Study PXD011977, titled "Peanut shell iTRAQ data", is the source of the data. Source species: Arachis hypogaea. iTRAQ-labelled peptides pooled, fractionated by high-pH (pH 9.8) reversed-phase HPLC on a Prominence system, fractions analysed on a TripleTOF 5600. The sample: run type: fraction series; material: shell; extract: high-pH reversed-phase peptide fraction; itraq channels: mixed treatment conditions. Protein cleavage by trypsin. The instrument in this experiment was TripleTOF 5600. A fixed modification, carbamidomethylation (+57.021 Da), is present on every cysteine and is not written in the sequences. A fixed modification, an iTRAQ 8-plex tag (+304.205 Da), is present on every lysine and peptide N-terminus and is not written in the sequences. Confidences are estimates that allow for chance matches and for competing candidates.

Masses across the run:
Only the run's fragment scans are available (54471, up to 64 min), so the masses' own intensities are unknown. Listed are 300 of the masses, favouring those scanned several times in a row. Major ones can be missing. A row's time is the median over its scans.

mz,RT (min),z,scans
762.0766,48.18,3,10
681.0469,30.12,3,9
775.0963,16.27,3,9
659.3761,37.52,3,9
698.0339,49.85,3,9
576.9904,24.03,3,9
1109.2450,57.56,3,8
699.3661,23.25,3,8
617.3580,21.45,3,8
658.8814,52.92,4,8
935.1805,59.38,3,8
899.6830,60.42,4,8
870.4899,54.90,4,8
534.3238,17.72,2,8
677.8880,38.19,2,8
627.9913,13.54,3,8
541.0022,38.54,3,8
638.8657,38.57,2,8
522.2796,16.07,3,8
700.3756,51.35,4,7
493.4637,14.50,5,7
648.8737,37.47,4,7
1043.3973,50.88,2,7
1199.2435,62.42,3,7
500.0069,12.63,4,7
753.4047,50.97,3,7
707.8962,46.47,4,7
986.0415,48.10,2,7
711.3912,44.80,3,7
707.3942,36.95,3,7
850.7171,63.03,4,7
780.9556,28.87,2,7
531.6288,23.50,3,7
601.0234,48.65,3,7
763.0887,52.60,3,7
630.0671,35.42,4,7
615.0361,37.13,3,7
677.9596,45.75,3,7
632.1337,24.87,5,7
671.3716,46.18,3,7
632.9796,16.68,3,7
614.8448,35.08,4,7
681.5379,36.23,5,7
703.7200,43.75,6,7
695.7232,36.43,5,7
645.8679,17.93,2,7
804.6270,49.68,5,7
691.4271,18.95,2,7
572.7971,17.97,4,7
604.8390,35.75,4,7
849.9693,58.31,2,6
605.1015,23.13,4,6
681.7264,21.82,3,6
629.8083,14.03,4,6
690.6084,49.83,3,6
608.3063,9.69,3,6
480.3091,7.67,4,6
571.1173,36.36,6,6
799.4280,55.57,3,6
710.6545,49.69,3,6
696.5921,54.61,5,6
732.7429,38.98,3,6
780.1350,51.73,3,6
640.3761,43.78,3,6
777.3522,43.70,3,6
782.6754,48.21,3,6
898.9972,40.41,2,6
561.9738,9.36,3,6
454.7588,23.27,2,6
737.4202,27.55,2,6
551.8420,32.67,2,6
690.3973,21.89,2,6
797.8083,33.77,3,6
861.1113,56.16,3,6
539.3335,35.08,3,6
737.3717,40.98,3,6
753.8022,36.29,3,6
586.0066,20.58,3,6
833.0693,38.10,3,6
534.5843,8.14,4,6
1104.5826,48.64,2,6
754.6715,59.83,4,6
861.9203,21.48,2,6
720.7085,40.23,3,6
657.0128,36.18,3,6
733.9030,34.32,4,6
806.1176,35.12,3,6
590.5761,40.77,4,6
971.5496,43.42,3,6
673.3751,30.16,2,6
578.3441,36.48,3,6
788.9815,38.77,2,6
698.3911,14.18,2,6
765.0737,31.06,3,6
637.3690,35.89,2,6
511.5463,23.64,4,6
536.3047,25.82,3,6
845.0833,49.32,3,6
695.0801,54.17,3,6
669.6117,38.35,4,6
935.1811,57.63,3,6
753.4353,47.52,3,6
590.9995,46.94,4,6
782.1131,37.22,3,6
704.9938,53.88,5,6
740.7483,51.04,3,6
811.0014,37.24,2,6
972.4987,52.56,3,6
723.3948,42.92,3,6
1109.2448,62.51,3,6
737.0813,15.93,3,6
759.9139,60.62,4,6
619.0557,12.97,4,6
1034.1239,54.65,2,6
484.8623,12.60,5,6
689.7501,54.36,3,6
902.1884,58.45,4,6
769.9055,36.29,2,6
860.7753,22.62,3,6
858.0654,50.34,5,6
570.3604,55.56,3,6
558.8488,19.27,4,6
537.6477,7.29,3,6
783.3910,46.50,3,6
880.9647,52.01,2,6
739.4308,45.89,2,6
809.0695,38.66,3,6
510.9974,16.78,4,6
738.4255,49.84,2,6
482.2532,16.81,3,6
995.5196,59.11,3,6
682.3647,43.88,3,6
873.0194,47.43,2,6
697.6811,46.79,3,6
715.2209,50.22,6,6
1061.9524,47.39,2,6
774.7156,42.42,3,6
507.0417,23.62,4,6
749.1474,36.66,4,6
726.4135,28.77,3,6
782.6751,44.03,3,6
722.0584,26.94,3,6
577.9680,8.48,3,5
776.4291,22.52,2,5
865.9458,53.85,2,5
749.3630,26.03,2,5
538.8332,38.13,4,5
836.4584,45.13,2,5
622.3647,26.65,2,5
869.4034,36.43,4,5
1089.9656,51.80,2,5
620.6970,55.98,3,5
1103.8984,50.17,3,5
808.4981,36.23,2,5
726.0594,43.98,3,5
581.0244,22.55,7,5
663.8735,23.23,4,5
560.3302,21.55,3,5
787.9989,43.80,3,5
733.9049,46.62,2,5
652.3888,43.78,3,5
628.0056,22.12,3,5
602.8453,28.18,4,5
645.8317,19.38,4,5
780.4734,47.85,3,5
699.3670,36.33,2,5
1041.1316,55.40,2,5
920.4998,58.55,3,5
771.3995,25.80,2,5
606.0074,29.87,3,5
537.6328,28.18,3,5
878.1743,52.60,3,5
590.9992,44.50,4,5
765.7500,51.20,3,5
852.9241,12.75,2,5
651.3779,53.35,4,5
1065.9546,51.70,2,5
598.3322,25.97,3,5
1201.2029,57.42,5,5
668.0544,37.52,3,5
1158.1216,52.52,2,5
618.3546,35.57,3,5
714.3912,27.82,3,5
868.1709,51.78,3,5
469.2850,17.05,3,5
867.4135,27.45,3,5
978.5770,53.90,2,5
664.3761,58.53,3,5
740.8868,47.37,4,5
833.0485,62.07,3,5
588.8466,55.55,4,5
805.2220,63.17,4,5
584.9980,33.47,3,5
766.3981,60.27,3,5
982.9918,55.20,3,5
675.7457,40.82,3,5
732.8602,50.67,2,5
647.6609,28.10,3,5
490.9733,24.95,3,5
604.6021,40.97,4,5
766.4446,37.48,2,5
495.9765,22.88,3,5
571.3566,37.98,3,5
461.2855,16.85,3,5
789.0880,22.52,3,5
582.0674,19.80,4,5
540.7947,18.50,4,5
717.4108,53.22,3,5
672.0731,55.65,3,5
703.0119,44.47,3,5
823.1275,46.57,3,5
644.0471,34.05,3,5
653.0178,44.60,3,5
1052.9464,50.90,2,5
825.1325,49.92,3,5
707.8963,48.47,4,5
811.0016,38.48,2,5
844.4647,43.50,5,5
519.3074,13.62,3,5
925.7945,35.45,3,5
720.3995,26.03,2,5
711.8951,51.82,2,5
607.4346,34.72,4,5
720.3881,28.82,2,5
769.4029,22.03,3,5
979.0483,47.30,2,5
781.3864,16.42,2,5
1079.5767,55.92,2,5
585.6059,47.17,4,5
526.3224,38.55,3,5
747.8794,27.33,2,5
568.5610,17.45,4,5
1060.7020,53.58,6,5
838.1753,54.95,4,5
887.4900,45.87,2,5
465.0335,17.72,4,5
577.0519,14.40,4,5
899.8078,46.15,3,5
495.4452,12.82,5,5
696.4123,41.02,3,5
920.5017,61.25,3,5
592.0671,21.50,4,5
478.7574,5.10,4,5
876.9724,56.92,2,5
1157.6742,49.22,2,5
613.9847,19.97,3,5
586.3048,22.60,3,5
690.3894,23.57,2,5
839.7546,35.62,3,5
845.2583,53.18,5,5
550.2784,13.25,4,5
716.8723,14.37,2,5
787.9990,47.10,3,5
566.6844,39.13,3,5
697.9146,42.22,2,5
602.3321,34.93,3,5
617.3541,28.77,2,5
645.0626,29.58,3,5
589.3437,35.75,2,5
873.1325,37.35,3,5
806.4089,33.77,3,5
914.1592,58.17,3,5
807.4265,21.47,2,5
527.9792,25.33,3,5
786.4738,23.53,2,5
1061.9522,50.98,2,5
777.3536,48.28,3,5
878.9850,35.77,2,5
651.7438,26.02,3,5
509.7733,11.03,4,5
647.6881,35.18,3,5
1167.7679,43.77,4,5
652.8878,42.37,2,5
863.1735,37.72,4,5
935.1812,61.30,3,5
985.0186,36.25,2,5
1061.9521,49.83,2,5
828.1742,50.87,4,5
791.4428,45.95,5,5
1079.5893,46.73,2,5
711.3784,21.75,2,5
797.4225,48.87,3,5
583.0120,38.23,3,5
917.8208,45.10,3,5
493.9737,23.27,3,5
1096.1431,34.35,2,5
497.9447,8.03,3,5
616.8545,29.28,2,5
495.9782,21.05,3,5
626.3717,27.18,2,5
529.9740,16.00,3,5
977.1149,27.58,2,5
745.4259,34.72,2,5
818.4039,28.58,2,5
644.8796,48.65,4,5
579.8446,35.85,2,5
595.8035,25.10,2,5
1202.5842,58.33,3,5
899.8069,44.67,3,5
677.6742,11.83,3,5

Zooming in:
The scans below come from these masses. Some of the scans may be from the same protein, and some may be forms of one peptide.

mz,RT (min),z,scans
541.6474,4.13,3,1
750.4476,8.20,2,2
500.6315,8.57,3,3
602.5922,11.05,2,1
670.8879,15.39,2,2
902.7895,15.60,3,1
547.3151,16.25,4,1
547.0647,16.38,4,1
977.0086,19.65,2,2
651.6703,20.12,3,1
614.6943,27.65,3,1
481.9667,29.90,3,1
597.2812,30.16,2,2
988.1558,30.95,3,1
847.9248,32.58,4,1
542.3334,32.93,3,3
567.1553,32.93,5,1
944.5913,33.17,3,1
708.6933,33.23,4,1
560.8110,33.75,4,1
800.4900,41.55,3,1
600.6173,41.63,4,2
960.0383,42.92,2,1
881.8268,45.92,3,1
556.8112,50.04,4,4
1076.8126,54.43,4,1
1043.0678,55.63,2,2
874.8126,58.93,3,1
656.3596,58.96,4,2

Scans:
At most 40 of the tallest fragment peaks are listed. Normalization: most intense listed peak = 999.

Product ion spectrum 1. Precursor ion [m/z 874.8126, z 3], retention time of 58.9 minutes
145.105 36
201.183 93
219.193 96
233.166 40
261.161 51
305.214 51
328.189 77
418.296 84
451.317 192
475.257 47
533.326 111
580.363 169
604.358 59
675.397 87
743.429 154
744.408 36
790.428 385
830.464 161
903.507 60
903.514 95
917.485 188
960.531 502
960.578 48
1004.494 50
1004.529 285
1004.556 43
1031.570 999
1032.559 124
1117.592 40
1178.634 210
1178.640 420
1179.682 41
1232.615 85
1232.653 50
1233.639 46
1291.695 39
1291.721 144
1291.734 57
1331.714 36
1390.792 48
Peaks accounted for: y1+ 451.317; y2+ 580.363; y3+ 743.429; y4+ 830.464; y5+ 917.485; y6+ 1004.529; y7+ 1117.592; y8+ 1232.615; y9+ 1331.714; b1+ 418.296; b2+ 533.326; b3+ 604.358; b4+ 675.397; b5+ 790.428; b6+ 903.507; b7+ 960.531; b8+ 1031.570; b9+ 1178.634; b10+ 1291.721; b11+ 1390.792; FL-CO internal 233.166; FL internal 261.161; LVD internal 328.189; FLVD internal 475.257; intact tag 305.214
Peptide call: IDAADLGAFLVDISSSYEK
Estimated probability: 99%

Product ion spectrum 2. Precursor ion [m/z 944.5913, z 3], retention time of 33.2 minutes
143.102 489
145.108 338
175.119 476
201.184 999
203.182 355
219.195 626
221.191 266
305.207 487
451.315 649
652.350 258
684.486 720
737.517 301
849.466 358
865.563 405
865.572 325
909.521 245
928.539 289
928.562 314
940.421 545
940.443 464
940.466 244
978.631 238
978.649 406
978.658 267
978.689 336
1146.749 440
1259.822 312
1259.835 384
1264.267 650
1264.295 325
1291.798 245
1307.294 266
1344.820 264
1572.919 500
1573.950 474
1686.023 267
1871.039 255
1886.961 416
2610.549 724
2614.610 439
Peaks accounted for: y1+ 175.119; y6+ 684.486; y8+ 928.539; y11+ 1572.919; y12+ 1686.023; b1+ 737.517; b3+ 865.572; b4+ 978.658; b6+ 1146.749; b7+ 1259.835; b16-NH3++ 1264.267
Peptide call: KGAIPALPKDEDVLALIR
Estimated probability: 90%

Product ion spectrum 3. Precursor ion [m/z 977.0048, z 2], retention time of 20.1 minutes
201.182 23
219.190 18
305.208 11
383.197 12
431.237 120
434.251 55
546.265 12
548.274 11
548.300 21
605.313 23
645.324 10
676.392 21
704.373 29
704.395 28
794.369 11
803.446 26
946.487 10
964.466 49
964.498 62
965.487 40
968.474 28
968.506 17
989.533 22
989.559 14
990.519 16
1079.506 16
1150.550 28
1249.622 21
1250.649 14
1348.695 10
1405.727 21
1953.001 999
Peaks accounted for: y4+ 431.237; y5+ 546.265; y7+ 794.369; y9+ 964.498; y10+ 1079.506; y11+ 1150.550; y12+ 1249.622; y13+ 1348.695; y14+ 1405.727; b1+ 434.251; b2+ 548.300; b3+ 605.313; b4+ 704.395; b5+ 803.446; b7+ 989.533; y9-H2O+ 946.487; a4+ 676.392; precursor-NH3++ 968.474; precursor+ 1953.001
Peptide call: ENGVVADGITFDQGAR
Estimated probability: 99%

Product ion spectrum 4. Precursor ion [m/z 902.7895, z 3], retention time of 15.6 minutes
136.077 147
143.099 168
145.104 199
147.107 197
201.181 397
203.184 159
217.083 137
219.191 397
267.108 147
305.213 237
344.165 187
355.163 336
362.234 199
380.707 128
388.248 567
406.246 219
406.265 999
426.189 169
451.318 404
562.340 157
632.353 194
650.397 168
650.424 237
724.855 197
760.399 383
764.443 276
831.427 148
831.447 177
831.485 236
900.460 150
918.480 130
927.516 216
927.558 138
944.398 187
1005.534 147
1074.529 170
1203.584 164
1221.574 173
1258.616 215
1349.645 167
Peaks accounted for: y1+ 451.318; y3+ 650.424; y4+ 764.443; y5+ 927.516; y8+ 1258.616; b1+ 406.265; b3+ 632.353; b4+ 760.399; b5+ 831.447; b6+ 918.480; b7+ 1005.534; b9+ 1221.574; b10+ 1349.645; y2-NH3+ 562.340; b6-H2O+ 900.460; b8-H2O+ 1074.529; b9-H2O+ 1203.584; SE internal 217.083; PEQ internal 355.163; immonium Y 136.077; intact tag 305.213
Peptide call: TPEQASSSEQVAEMYNAQK
Estimated probability: 99%

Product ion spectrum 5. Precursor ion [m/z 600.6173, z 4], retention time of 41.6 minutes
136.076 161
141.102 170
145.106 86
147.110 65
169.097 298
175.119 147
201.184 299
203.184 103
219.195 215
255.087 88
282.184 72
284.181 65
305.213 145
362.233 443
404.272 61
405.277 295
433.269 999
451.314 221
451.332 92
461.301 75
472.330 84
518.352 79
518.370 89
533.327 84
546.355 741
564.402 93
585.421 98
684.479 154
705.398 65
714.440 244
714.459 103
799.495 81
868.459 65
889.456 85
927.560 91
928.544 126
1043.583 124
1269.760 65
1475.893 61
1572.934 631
Compared with scan 2, the neutral mass is about 432.31 Da lighter. The peaks in common include scan 2's y1+, y6+, y8+ and y11+. Shifted by that mass: scan 2's b3+ to 433.269 (b2+ here), b4+ to 546.355 (b3+ here), b6+ to 714.440 (b5+ here).
Peaks accounted for: y1+ 175.119; y4+ 472.330; y6+ 684.479; y7+ 799.495; y8+ 928.544; y9+ 1043.583; y10+ 1475.893; y11+ 1572.934; y14++ 927.560; b1+ 362.233; b2+ 433.269; b3+ 546.355; b5+ 714.440; a2+ 405.277; a3+ 518.352; PA-CO internal 141.102; PA internal 169.097; PKDED internal 889.456; intact tag 305.213
Peptide call: GAIPALPKDEDVLALIR
Estimated probability: 99%

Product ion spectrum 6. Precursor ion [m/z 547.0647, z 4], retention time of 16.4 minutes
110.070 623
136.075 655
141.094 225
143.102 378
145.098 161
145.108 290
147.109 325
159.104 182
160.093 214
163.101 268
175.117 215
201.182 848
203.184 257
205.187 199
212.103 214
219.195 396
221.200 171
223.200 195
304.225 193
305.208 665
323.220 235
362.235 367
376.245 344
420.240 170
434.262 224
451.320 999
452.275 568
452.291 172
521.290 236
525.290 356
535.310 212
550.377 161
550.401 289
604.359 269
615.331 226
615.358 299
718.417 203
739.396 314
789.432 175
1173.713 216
Peaks accounted for: y1+ 451.320; y7+ 1173.713; b1+ 452.275; immonium H 110.070; immonium Y 136.075
Peptide call: FYIM[+15.9949]HIENRPLK
Estimated probability: 90%

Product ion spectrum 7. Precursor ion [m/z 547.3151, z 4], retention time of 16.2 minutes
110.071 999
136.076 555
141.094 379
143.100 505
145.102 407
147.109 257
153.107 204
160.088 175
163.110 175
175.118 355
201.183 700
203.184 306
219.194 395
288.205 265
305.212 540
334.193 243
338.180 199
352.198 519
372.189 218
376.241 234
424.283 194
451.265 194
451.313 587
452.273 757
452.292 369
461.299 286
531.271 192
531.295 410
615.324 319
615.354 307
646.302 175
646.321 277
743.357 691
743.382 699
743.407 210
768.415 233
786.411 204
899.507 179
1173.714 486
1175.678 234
Peaks accounted for: no ion series assigned
Peptide call: unknown

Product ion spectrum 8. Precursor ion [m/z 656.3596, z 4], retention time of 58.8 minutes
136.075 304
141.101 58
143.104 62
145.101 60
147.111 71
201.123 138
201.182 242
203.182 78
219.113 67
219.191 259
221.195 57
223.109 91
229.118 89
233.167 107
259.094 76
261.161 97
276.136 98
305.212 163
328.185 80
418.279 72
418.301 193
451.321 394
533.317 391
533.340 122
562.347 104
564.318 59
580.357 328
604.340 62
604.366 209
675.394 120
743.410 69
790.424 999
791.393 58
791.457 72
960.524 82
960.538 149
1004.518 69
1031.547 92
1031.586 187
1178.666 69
The same neutral mass as scan 1, in a different charge state and at about the same time. The peaks in common include that scan's b3+, b4+, b5+, b7+, b8+, y1+, y2+ and y6+.
Peaks accounted for: y1+ 451.321; y2+ 580.357; y3+ 743.410; y6+ 1004.518; b1+ 418.301; b2+ 533.317; b3+ 604.366; b4+ 675.394; b5+ 790.424; b7+ 960.524; b8+ 1031.586; y2-H2O+ 562.347; IS internal 201.123; AF internal 219.113; DL internal 229.118; FL internal 261.161; LVD internal 328.185; immonium Y 136.075; intact tag 305.212
Peptide call: IDAADLGAFLVDISSSYEK
Estimated probability: 99%

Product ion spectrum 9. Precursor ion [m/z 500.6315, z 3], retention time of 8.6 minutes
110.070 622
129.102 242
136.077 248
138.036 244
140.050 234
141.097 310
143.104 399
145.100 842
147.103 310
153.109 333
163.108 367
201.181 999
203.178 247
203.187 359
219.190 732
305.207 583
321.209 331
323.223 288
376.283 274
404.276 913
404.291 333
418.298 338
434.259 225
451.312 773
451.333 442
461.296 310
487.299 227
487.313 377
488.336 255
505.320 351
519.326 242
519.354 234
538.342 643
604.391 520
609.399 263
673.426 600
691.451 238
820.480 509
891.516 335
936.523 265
Peaks accounted for: y1+ 451.312; y2+ 538.342; b1+ 404.276; b2+ 505.320; b3+ 604.391; b5+ 820.480; b6+ 891.516; b2-H2O+ 487.313; b4-H2O+ 673.426; a1+ 376.283; intact tag 305.207
Peptide call: VTVSEAASK
Estimated probability: 99%

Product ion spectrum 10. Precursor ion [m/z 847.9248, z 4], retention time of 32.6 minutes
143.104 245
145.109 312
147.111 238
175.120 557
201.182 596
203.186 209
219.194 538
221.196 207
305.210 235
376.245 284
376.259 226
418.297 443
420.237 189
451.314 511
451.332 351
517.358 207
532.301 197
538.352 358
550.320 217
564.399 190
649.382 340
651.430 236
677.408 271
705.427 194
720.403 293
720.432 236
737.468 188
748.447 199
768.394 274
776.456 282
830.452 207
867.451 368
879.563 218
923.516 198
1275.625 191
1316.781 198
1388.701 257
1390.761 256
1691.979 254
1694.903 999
Peaks accounted for: y1+ 451.314; y2+ 538.352; y3+ 651.430; y5+ 879.563; b1+ 420.237; b4+ 768.394; b5+ 867.451; y4-H2O+ 748.447; intact tag 305.210
Peptide call: DYGQVIEASPDGDEFGPNDAQLDLSK
Estimated probability: 90%

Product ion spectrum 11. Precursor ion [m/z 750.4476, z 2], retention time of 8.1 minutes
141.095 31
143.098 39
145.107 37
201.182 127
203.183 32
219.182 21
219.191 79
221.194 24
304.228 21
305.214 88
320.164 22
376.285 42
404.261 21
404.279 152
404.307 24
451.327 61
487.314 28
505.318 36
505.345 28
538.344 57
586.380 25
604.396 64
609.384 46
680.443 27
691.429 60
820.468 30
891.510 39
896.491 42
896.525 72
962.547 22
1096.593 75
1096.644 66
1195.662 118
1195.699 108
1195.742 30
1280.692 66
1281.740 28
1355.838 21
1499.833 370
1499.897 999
Same neutral mass as scan 9, in a different charge state. Shared peaks include that scan's b1+, b3+, b5+, b6+ and y2+.
Peaks accounted for: y1+ 451.327; y2+ 538.344; y3+ 609.384; y6+ 896.491; b1+ 404.279; b3+ 604.396; b4+ 691.429; b5+ 820.468; b6+ 891.510; b7+ 962.547; b2-H2O+ 487.314; b3-H2O+ 586.380; a1+ 376.285; intact tag 305.214
Peptide call: VTVSEAASK
Estimated probability: 99%

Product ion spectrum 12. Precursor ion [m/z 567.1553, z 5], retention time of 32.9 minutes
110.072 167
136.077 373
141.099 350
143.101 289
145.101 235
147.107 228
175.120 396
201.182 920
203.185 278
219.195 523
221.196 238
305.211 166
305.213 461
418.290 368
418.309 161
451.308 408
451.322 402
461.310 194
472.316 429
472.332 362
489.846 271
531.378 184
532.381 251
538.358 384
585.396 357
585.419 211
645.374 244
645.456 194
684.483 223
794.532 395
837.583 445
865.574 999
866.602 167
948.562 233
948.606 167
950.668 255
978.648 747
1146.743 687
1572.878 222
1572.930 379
The same neutral mass as scan 2, in a different charge state and at about the same time. Shared peaks include that scan's b3+, b4+, b6+, y1+, y6+ and y11+.
Peaks accounted for: y1+ 175.120; y4+ 472.332; y5+ 585.419; y6+ 684.483; y11+ 1572.930; b2+ 794.532; b3+ 865.574; b4+ 978.648; b5++ 538.358; b6+ 1146.743; a3+ 837.583; a4+ 950.668; intact tag 305.213
Peptide call: KGAIPALPKDEDVLALIR
Estimated probability: 99%

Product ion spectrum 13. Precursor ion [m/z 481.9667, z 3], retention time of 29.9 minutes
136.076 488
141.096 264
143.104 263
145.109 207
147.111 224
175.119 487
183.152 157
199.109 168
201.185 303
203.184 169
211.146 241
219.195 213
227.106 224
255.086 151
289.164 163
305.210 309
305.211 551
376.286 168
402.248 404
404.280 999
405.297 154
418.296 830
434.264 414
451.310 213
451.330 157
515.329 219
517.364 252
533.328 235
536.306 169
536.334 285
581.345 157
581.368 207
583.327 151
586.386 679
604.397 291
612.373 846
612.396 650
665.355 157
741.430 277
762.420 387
Peaks accounted for: y1+ 175.119; y2+ 289.164; y3+ 402.248; y4+ 515.329; y5+ 612.373; y6+ 741.430; b1+ 404.280; b2+ 517.364; b3+ 604.397; b3-H2O+ 586.386; a1+ 376.286; intact tag 305.211
Peptide call: VISVEPLLNR
Estimated probability: 99%

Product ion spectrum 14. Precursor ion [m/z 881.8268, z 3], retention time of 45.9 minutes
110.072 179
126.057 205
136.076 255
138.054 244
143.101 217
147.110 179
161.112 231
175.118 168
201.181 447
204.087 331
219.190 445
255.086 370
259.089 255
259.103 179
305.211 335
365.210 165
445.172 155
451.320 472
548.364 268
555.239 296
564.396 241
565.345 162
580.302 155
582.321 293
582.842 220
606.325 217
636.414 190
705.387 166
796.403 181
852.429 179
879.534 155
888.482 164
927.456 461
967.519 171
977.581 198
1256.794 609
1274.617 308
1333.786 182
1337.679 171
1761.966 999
Peaks accounted for: y1+ 451.320; y2+ 564.396; y9+ 1256.794; b5+ 796.403; b6+ 927.456; b9+ 1274.617; immonium Y 136.076; intact tag 305.211
Peptide call: YVGGDMFEAIPPSNAILLK
Estimated probability: 90%

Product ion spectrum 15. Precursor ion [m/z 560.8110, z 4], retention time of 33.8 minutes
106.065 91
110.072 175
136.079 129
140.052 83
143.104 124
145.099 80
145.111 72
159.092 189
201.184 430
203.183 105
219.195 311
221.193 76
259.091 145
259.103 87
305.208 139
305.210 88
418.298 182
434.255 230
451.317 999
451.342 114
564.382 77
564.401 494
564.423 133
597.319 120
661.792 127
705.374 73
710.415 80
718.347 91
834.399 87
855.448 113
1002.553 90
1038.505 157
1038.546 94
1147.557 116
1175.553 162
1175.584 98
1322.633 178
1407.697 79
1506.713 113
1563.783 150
Peaks accounted for: y1+ 451.317; y2+ 564.401; b1+ 418.298; b4+ 705.374; b5+ 834.399; b7+ 1038.505; b8+ 1175.553; b9++ 661.792; b10++ 718.347; b11+ 1506.713; immonium H 110.072; intact tag 305.210
Peptide call: LGDDEFGHM[+15.9949]LAGILK
Estimated probability: 99%

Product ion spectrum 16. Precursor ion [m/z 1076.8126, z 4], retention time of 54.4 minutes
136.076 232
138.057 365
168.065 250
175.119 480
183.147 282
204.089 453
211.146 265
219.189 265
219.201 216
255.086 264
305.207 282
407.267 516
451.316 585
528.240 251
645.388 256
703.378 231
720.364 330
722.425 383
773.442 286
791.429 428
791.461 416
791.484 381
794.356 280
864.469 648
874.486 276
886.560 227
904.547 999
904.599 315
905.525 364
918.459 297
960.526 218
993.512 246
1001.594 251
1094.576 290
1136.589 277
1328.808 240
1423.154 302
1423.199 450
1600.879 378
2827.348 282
Peaks accounted for: y1+ 175.119; y7+ 864.469; y8+ 993.512; y9+ 1094.576; b5+ 791.461; b6+ 904.547; b7+ 1001.594; b10+ 1328.808; y16-H2O++ 918.459; y20-H2O++ 1136.589; y25-NH3+ 2827.348; b4-H2O+ 645.388; b5-H2O+ 773.442; immonium Y 136.076
Peptide call: GSITQIPILTMPNDDITHPTPDLTGYITEGQIYIDR isolated at M+1
Estimated probability: 50%
Lower-ranked matches: GSITQIPILTMPN[+0.9840]DDITHPTPDLTGYITEGQIYIDR, probability 10%

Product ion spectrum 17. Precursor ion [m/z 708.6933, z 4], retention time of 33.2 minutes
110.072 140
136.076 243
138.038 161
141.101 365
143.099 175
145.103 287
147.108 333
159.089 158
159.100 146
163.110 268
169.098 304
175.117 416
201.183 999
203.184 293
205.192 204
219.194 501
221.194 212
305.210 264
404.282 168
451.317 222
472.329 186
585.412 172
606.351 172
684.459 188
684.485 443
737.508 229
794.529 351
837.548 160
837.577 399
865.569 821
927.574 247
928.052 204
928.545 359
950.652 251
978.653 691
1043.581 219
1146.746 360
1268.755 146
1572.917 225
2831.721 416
The same neutral mass as scan 12, in a different charge state and at about the same time. Recurring here: scan 12's b3+, b4+, b6+, y1+, y4+, y5+, y6+ and y11+.
Peaks accounted for: y1+ 175.117; y4+ 472.329; y5+ 585.412; y6+ 684.485; y8+ 928.545; y9+ 1043.581; y11+ 1572.917; b1+ 737.508; b2+ 794.529; b3+ 865.569; b4+ 978.653; b6+ 1146.746; a3+ 837.577; PA-CO internal 141.101; PA internal 169.098; intact tag 305.210
Peptide call: KGAIPALPKDEDVLALIR
Estimated probability: 99%

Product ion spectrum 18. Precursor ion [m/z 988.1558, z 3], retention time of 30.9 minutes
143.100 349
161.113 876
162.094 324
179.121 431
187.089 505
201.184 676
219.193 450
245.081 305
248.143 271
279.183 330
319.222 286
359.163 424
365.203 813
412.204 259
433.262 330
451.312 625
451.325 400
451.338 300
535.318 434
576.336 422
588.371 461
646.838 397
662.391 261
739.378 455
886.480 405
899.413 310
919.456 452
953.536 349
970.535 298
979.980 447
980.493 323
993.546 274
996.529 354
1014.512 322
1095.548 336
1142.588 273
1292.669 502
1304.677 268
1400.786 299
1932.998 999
Peaks accounted for: y1+ 451.312; y2+ 588.371; y5+ 993.546; b3+ 576.336; b4+ 739.378; b6+ 1014.512; b7+ 1142.588
Peptide call: AAEYFQQAVDEDPSNELYHK
Estimated probability: 90%

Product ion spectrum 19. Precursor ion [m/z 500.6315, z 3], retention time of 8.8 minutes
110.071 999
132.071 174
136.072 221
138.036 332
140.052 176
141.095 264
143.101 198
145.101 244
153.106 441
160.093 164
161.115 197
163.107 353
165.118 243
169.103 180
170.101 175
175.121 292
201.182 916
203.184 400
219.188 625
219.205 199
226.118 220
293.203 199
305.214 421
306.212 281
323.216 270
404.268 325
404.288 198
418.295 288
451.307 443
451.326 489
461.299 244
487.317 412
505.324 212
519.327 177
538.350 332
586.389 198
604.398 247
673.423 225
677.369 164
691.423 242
Same precursor as scan 9 and at about the same time. Recurring here: scan 9's b2+, b3+ and y2+.
Peaks accounted for: y1+ 451.326; y2+ 538.350; b1+ 404.288; b2+ 505.324; b3+ 604.398; b4+ 691.423; b2-H2O+ 487.317; b3-H2O+ 586.389; b4-H2O+ 673.423; intact tag 305.214
Peptide call: VTVSEAASK
Estimated probability: 99%

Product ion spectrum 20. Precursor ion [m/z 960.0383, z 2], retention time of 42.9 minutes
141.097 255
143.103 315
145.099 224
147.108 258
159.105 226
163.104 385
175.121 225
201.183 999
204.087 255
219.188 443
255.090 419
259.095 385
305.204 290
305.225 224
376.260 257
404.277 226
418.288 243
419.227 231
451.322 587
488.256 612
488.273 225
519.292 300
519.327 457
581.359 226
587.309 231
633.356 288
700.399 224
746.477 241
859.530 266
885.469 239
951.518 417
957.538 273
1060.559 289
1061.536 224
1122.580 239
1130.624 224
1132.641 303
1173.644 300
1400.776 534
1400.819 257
Peaks accounted for: y1+ 175.121; y4+ 488.256; y5+ 587.309; y6+ 700.399; y9+ 1060.559; y10+ 1173.644; y12+ 1400.776; b1+ 404.277; b3+ 633.356; b5+ 859.530; b7+ 1132.641; precursor-NH3++ 951.518
Peptide call: VDNLICLSIVPSER
Estimated probability: 99%

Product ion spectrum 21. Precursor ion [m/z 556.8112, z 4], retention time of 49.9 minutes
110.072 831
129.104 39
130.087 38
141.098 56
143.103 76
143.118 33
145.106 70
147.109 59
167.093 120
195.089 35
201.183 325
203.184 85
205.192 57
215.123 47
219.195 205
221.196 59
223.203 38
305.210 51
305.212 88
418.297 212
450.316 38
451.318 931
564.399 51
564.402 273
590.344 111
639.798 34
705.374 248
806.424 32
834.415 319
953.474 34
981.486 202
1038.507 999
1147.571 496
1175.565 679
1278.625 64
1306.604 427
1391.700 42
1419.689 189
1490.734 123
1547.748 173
Compared with scan 15, this peptide measures about 16.00 Da lighter. Shared peaks include scan 15's b1+, b4+, b5+, b7+, b8+, y1+ and y2+. Moved by the same mass: that scan's b11+ to 1490.734.
Peaks accounted for: y1+ 451.318; y2+ 564.402; b1+ 418.297; b3+ 590.344; b4+ 705.374; b5+ 834.415; b6+ 981.486; b7+ 1038.507; b8+ 1175.565; b9+ 1306.604; b10+ 1419.689; b11+ 1490.734; b12+ 1547.748; a5+ 806.424; a8+ 1147.571; a10+ 1391.700; GH-CO internal 167.093; GH internal 195.089; immonium H 110.072; intact tag 305.212
Peptide call: LGDDEFGHMLAGILK
Estimated probability: 99%

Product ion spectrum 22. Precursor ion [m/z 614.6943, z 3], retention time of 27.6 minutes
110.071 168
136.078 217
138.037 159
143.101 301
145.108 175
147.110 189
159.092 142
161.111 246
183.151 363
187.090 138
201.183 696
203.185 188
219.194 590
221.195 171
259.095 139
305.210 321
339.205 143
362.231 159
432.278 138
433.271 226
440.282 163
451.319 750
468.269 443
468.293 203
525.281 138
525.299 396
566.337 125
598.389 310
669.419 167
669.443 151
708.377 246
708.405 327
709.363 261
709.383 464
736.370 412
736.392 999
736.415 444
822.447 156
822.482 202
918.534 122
Peaks accounted for: y1+ 451.319; y2+ 598.389; y3+ 669.419; b1+ 468.269; b2+ 525.299; b4+ 736.392; a1+ 440.282; PIQ internal 339.205; immonium Y 136.078
Peptide call: YGPNPIQVAFK
Estimated probability: 99%

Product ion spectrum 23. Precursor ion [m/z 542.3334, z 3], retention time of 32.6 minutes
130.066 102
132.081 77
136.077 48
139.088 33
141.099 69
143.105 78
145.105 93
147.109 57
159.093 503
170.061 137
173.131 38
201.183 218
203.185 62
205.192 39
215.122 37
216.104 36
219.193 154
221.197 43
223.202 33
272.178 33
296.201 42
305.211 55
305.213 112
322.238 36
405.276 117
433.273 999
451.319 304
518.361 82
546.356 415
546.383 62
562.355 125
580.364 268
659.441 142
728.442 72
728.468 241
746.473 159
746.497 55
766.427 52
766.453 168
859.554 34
Peaks accounted for: y1+ 451.319; y2+ 580.364; y3+ 766.453; b1+ 433.273; b2+ 546.356; b3+ 659.441; b4+ 746.473; b5+ 859.554; y2-H2O+ 562.355; b4-H2O+ 728.468; a1+ 405.276; a2+ 518.361; immonium W 159.093; intact tag 305.213
Peptide call: QILSIWEK
Estimated probability: 99%

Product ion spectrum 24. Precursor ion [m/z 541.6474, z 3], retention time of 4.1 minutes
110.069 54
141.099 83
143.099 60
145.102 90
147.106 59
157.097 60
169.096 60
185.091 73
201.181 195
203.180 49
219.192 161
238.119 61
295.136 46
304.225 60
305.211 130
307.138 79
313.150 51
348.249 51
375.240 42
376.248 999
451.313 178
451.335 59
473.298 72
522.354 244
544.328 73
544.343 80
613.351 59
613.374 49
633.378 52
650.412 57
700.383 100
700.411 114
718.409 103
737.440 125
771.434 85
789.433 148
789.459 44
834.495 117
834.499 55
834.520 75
Peaks accounted for: y1+ 451.313; y2+ 522.354; y3+ 650.412; y4+ 737.440; y5+ 834.499; b1+ 376.248; b2+ 473.298; b3+ 544.343; b5+ 718.409; b6+ 789.433; y3-NH3+ 633.378; b4-H2O+ 613.351; b5-H2O+ 700.383; b6-H2O+ 771.434; a1+ 348.249; PS-CO internal 157.097; PA internal 169.096; PS internal 185.091; PSQ internal 313.150; intact tag 305.211
Peptide call: APASSAPSQAK
Estimated probability: 99%

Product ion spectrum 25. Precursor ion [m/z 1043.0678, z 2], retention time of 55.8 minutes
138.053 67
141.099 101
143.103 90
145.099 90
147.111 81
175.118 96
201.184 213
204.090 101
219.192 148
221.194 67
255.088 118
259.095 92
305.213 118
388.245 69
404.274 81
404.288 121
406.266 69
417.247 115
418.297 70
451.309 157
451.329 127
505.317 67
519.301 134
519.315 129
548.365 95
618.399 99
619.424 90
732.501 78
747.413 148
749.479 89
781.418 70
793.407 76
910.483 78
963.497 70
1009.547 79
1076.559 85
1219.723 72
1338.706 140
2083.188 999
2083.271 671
Peaks accounted for: y1+ 175.118; y3+ 417.247; y9+ 963.497; y10+ 1076.559; y12+ 1338.706; b1+ 404.288; b2+ 519.315; b4+ 747.413; b5+ 910.483; b6+ 1009.547; intact tag 305.213
Peptide call: VDLDYVLGIGGFDLER
Estimated probability: 99%

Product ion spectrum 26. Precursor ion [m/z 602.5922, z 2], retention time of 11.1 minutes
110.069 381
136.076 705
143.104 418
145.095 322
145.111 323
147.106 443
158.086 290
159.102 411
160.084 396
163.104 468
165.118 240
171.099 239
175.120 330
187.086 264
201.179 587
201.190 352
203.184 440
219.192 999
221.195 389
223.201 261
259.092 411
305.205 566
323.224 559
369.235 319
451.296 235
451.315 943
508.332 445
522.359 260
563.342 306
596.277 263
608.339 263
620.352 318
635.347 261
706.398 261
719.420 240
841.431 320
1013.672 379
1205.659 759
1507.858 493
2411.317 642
Peaks accounted for: no ion series assigned
Peptide call: not identified

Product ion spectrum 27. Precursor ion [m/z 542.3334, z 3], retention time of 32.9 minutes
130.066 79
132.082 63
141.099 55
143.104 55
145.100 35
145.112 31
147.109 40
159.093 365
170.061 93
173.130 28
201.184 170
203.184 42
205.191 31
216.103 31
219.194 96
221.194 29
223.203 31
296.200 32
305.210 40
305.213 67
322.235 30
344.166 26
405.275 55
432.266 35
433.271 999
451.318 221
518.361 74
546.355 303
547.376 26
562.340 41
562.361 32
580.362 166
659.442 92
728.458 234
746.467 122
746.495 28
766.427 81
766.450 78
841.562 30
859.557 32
The same precursor as scan 23 and at about the same time. Recurring here: that scan's b1+, b2+, b3+, b4+, b5+, y1+, y2+ and y3+.
Peaks accounted for: y1+ 451.318; y2+ 580.362; y3+ 766.450; b1+ 433.271; b2+ 546.355; b3+ 659.442; b4+ 746.467; b5+ 859.557; b4-H2O+ 728.458; a1+ 405.275; a2+ 518.361; immonium W 159.093; intact tag 305.213
Peptide call: QILSIWEK
Estimated probability: 99%

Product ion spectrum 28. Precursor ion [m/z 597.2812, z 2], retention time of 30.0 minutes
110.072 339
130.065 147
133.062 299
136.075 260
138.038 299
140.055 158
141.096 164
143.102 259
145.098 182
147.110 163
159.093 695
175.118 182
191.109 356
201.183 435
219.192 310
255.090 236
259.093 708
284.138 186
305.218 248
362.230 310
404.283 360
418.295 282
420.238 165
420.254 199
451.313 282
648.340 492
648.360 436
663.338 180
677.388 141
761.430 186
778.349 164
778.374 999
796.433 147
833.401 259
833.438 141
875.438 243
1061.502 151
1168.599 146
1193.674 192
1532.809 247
Peaks accounted for: y1+ 133.062; b1+ 362.230; b3+ 663.338; b4+ 778.374; b6+ 1061.502; immonium W 159.093
Peptide call: GWDDPWN
Estimated probability: 90%

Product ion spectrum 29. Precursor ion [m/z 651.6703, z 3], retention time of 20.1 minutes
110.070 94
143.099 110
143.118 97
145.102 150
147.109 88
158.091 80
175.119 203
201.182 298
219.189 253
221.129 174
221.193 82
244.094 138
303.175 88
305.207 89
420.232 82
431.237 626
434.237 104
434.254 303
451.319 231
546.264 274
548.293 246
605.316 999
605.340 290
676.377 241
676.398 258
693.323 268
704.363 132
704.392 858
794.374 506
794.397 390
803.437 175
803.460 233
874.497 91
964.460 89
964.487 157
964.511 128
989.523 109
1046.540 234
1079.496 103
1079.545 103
The same neutral mass as scan 3, in a different charge state and at about the same time. Shared peaks include scan 3's b4+, b5+, b7+, y4+, y5+, y7+, y9+ and y10+.
Peaks accounted for: y1+ 175.119; y3+ 303.175; y4+ 431.237; y5+ 546.264; y6+ 693.323; y7+ 794.374; y9+ 964.487; y10+ 1079.496; b1+ 434.254; b2+ 548.293; b3+ 605.316; b4+ 704.392; b5+ 803.460; b6+ 874.497; b7+ 989.523; b8+ 1046.540; y1-NH3+ 158.091; DQ internal 244.094
Peptide call: ENGVVADGITFDQGAR
Estimated probability: 99%

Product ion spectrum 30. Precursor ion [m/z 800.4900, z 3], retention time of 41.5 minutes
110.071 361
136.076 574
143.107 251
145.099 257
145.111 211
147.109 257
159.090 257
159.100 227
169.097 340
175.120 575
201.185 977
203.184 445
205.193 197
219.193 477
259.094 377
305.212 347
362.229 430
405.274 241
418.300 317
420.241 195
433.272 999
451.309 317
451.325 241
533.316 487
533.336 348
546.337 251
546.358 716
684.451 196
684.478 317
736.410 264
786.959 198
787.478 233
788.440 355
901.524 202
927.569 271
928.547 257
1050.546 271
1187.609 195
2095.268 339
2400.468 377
Same neutral mass as scan 5, at another charge and at about the same time. Recurring here: scan 5's b1+, b2+, b3+, y1+, y6+, y8+ and y14++.
Peaks accounted for: y1+ 175.120; y6+ 684.478; y8+ 928.547; y11++ 786.959; y14++ 927.569; b1+ 362.229; b2+ 433.272; b3+ 546.358; b15-NH3+ 2095.268; a2+ 405.274; intact tag 305.212
Peptide call: GAIPALPKDEDVLALIR
Estimated probability: 90%

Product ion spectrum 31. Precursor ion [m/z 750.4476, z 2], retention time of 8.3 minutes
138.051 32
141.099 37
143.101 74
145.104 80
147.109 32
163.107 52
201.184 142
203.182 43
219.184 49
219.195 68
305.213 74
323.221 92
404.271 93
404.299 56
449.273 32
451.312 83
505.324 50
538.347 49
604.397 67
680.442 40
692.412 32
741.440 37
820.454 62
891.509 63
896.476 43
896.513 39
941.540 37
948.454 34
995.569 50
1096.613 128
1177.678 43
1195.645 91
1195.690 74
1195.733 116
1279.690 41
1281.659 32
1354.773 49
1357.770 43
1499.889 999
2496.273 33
Same precursor as scan 11 and at about the same time. Recurring here: that scan's b3+, b6+ and y2+.
Peaks accounted for: y1+ 451.312; y2+ 538.347; y6+ 896.513; y7+ 995.569; y8+ 1096.613; b2+ 505.324; b3+ 604.397; b6+ 891.509; precursor-H2O++ 741.440; precursor+ 1499.889; intact tag 305.213
Peptide call: VTVSEAASK
Estimated probability: 99%

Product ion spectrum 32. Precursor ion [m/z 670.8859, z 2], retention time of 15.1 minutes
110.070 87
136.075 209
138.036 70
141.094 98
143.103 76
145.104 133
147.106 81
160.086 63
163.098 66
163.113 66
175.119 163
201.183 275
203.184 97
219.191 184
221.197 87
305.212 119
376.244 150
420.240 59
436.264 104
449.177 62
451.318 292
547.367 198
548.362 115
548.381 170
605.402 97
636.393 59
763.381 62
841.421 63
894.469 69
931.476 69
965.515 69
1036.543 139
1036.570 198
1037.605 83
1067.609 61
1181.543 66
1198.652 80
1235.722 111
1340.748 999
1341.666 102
Peaks accounted for: y1+ 451.318; y3+ 636.393; y5+ 894.469; y6+ 965.515; b1+ 376.244; precursor+ 1340.748; intact tag 305.212
Peptide call: AAEENAK
Estimated probability: 55%

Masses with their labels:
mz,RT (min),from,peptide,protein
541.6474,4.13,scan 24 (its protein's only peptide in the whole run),APASSAPSQAK,H15 domain-containing protein (A0A445A9E9) (rests on one peptide)
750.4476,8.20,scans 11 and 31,VTVSEAASK,Transmembrane protein (A0A445DLS6)
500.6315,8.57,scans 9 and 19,VTVSEAASK,Transmembrane protein (A0A445DLS6)
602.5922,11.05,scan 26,unknown,-
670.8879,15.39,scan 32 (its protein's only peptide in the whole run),AAEENAK (uncertain),"Uncharacterized protein (A0A445A614), if the peptide is right (rests on one peptide)"
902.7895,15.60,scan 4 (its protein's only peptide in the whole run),TPEQASSSEQVAEMYNAQK,DNA ligase (A0A445AAD1) (rests on one peptide)
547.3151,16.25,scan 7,unknown,-
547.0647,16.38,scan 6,FYIM[+15.9949]HIENRPLK,Ureidoglycolate hydrolase (A0A444XTU3)
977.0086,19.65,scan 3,ENGVVADGITFDQGAR,fructokinase (A0A445BV50)
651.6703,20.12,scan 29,ENGVVADGITFDQGAR,fructokinase (A0A445BV50)
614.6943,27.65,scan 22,YGPNPIQVAFK,Uncharacterized protein (A0A445AXE2)
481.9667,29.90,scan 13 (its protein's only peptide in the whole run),VISVEPLLNR,rRNA biogenesis protein RRP5 (A0A445E5L4) (rests on one peptide)
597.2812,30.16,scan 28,GWDDPWN,Uncharacterized protein (A0A445AXE2)
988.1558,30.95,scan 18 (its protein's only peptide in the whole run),AAEYFQQAVDEDPSNELYHK,Mitochondrial import receptor subunit TOM20 (A0A444X9R9) (rests on one peptide)
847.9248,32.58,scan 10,DYGQVIEASPDGDEFGPNDAQLDLSK,a variant or close relative of Ureidoglycolate hydrolase (A0A444XTU3)
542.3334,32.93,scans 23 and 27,QILSIWEK,fructokinase (A0A445BV50)
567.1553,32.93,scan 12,KGAIPALPKDEDVLALIR,fructokinase (A0A445BV50)
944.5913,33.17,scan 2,KGAIPALPKDEDVLALIR,fructokinase (A0A445BV50)
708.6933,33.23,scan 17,KGAIPALPKDEDVLALIR,fructokinase (A0A445BV50)
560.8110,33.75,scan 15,LGDDEFGHM[+15.9949]LAGILK,fructokinase (A0A445BV50)
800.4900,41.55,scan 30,GAIPALPKDEDVLALIR,fructokinase (A0A445BV50)
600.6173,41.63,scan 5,GAIPALPKDEDVLALIR,fructokinase (A0A445BV50)
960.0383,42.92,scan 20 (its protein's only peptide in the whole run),VDNLICLSIVPSER,Peptidase A1 domain-containing protein (A0A444Y0M1) (rests on one peptide)
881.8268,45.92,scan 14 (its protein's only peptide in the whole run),YVGGDMFEAIPPSNAILLK,isoflavone 7-O-methyltransferase (A0A444YBG4) (rests on one peptide)
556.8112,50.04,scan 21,LGDDEFGHMLAGILK,fructokinase (A0A445BV50)
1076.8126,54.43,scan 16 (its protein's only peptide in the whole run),GSITQIPILTMPNDDITHPTPDLTGYITEGQIYIDR isolated at M+1 (only a guess),"Vacuolar proton pump subunit B (A0A445BE58), if the peptide is right (rests on one peptide)"
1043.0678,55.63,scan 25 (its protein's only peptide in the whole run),VDLDYVLGIGGFDLER,COBW domain-containing protein (A0A6B9VBU7) (rests on one peptide)
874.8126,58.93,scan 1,IDAADLGAFLVDISSSYEK,Transmembrane protein (A0A445DLS6)
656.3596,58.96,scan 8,IDAADLGAFLVDISSSYEK,Transmembrane protein (A0A445DLS6)

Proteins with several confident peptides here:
- Scans 1, 8, 9, 11, 19 and 31: 2 peptides of Transmembrane protein (Ahy_A03g010258, A0A445DLS6). These scans cover residues 148-175 of its 613 residues.
- Scans 2, 3, 5, 12, 15, 17, 21, 23, 27, 29 and 30: 5 peptides of fructokinase (Ahy_A08g039047, A0A445BV50). These scans cover residues 68-98, 192-199 and 311-328 of its 330 residues.
- Scans 6 and 10: 2 peptides of Ureidoglycolate hydrolase (Ahy_B09g099120, A0A444XTU3) or of its close relatives.
- Scans 22 and 28: 2 peptides of Uncharacterized protein (Ahy_B01g055858, A0A445AXE2). These scans cover residues 70-80 and 339-345 of its 345 residues.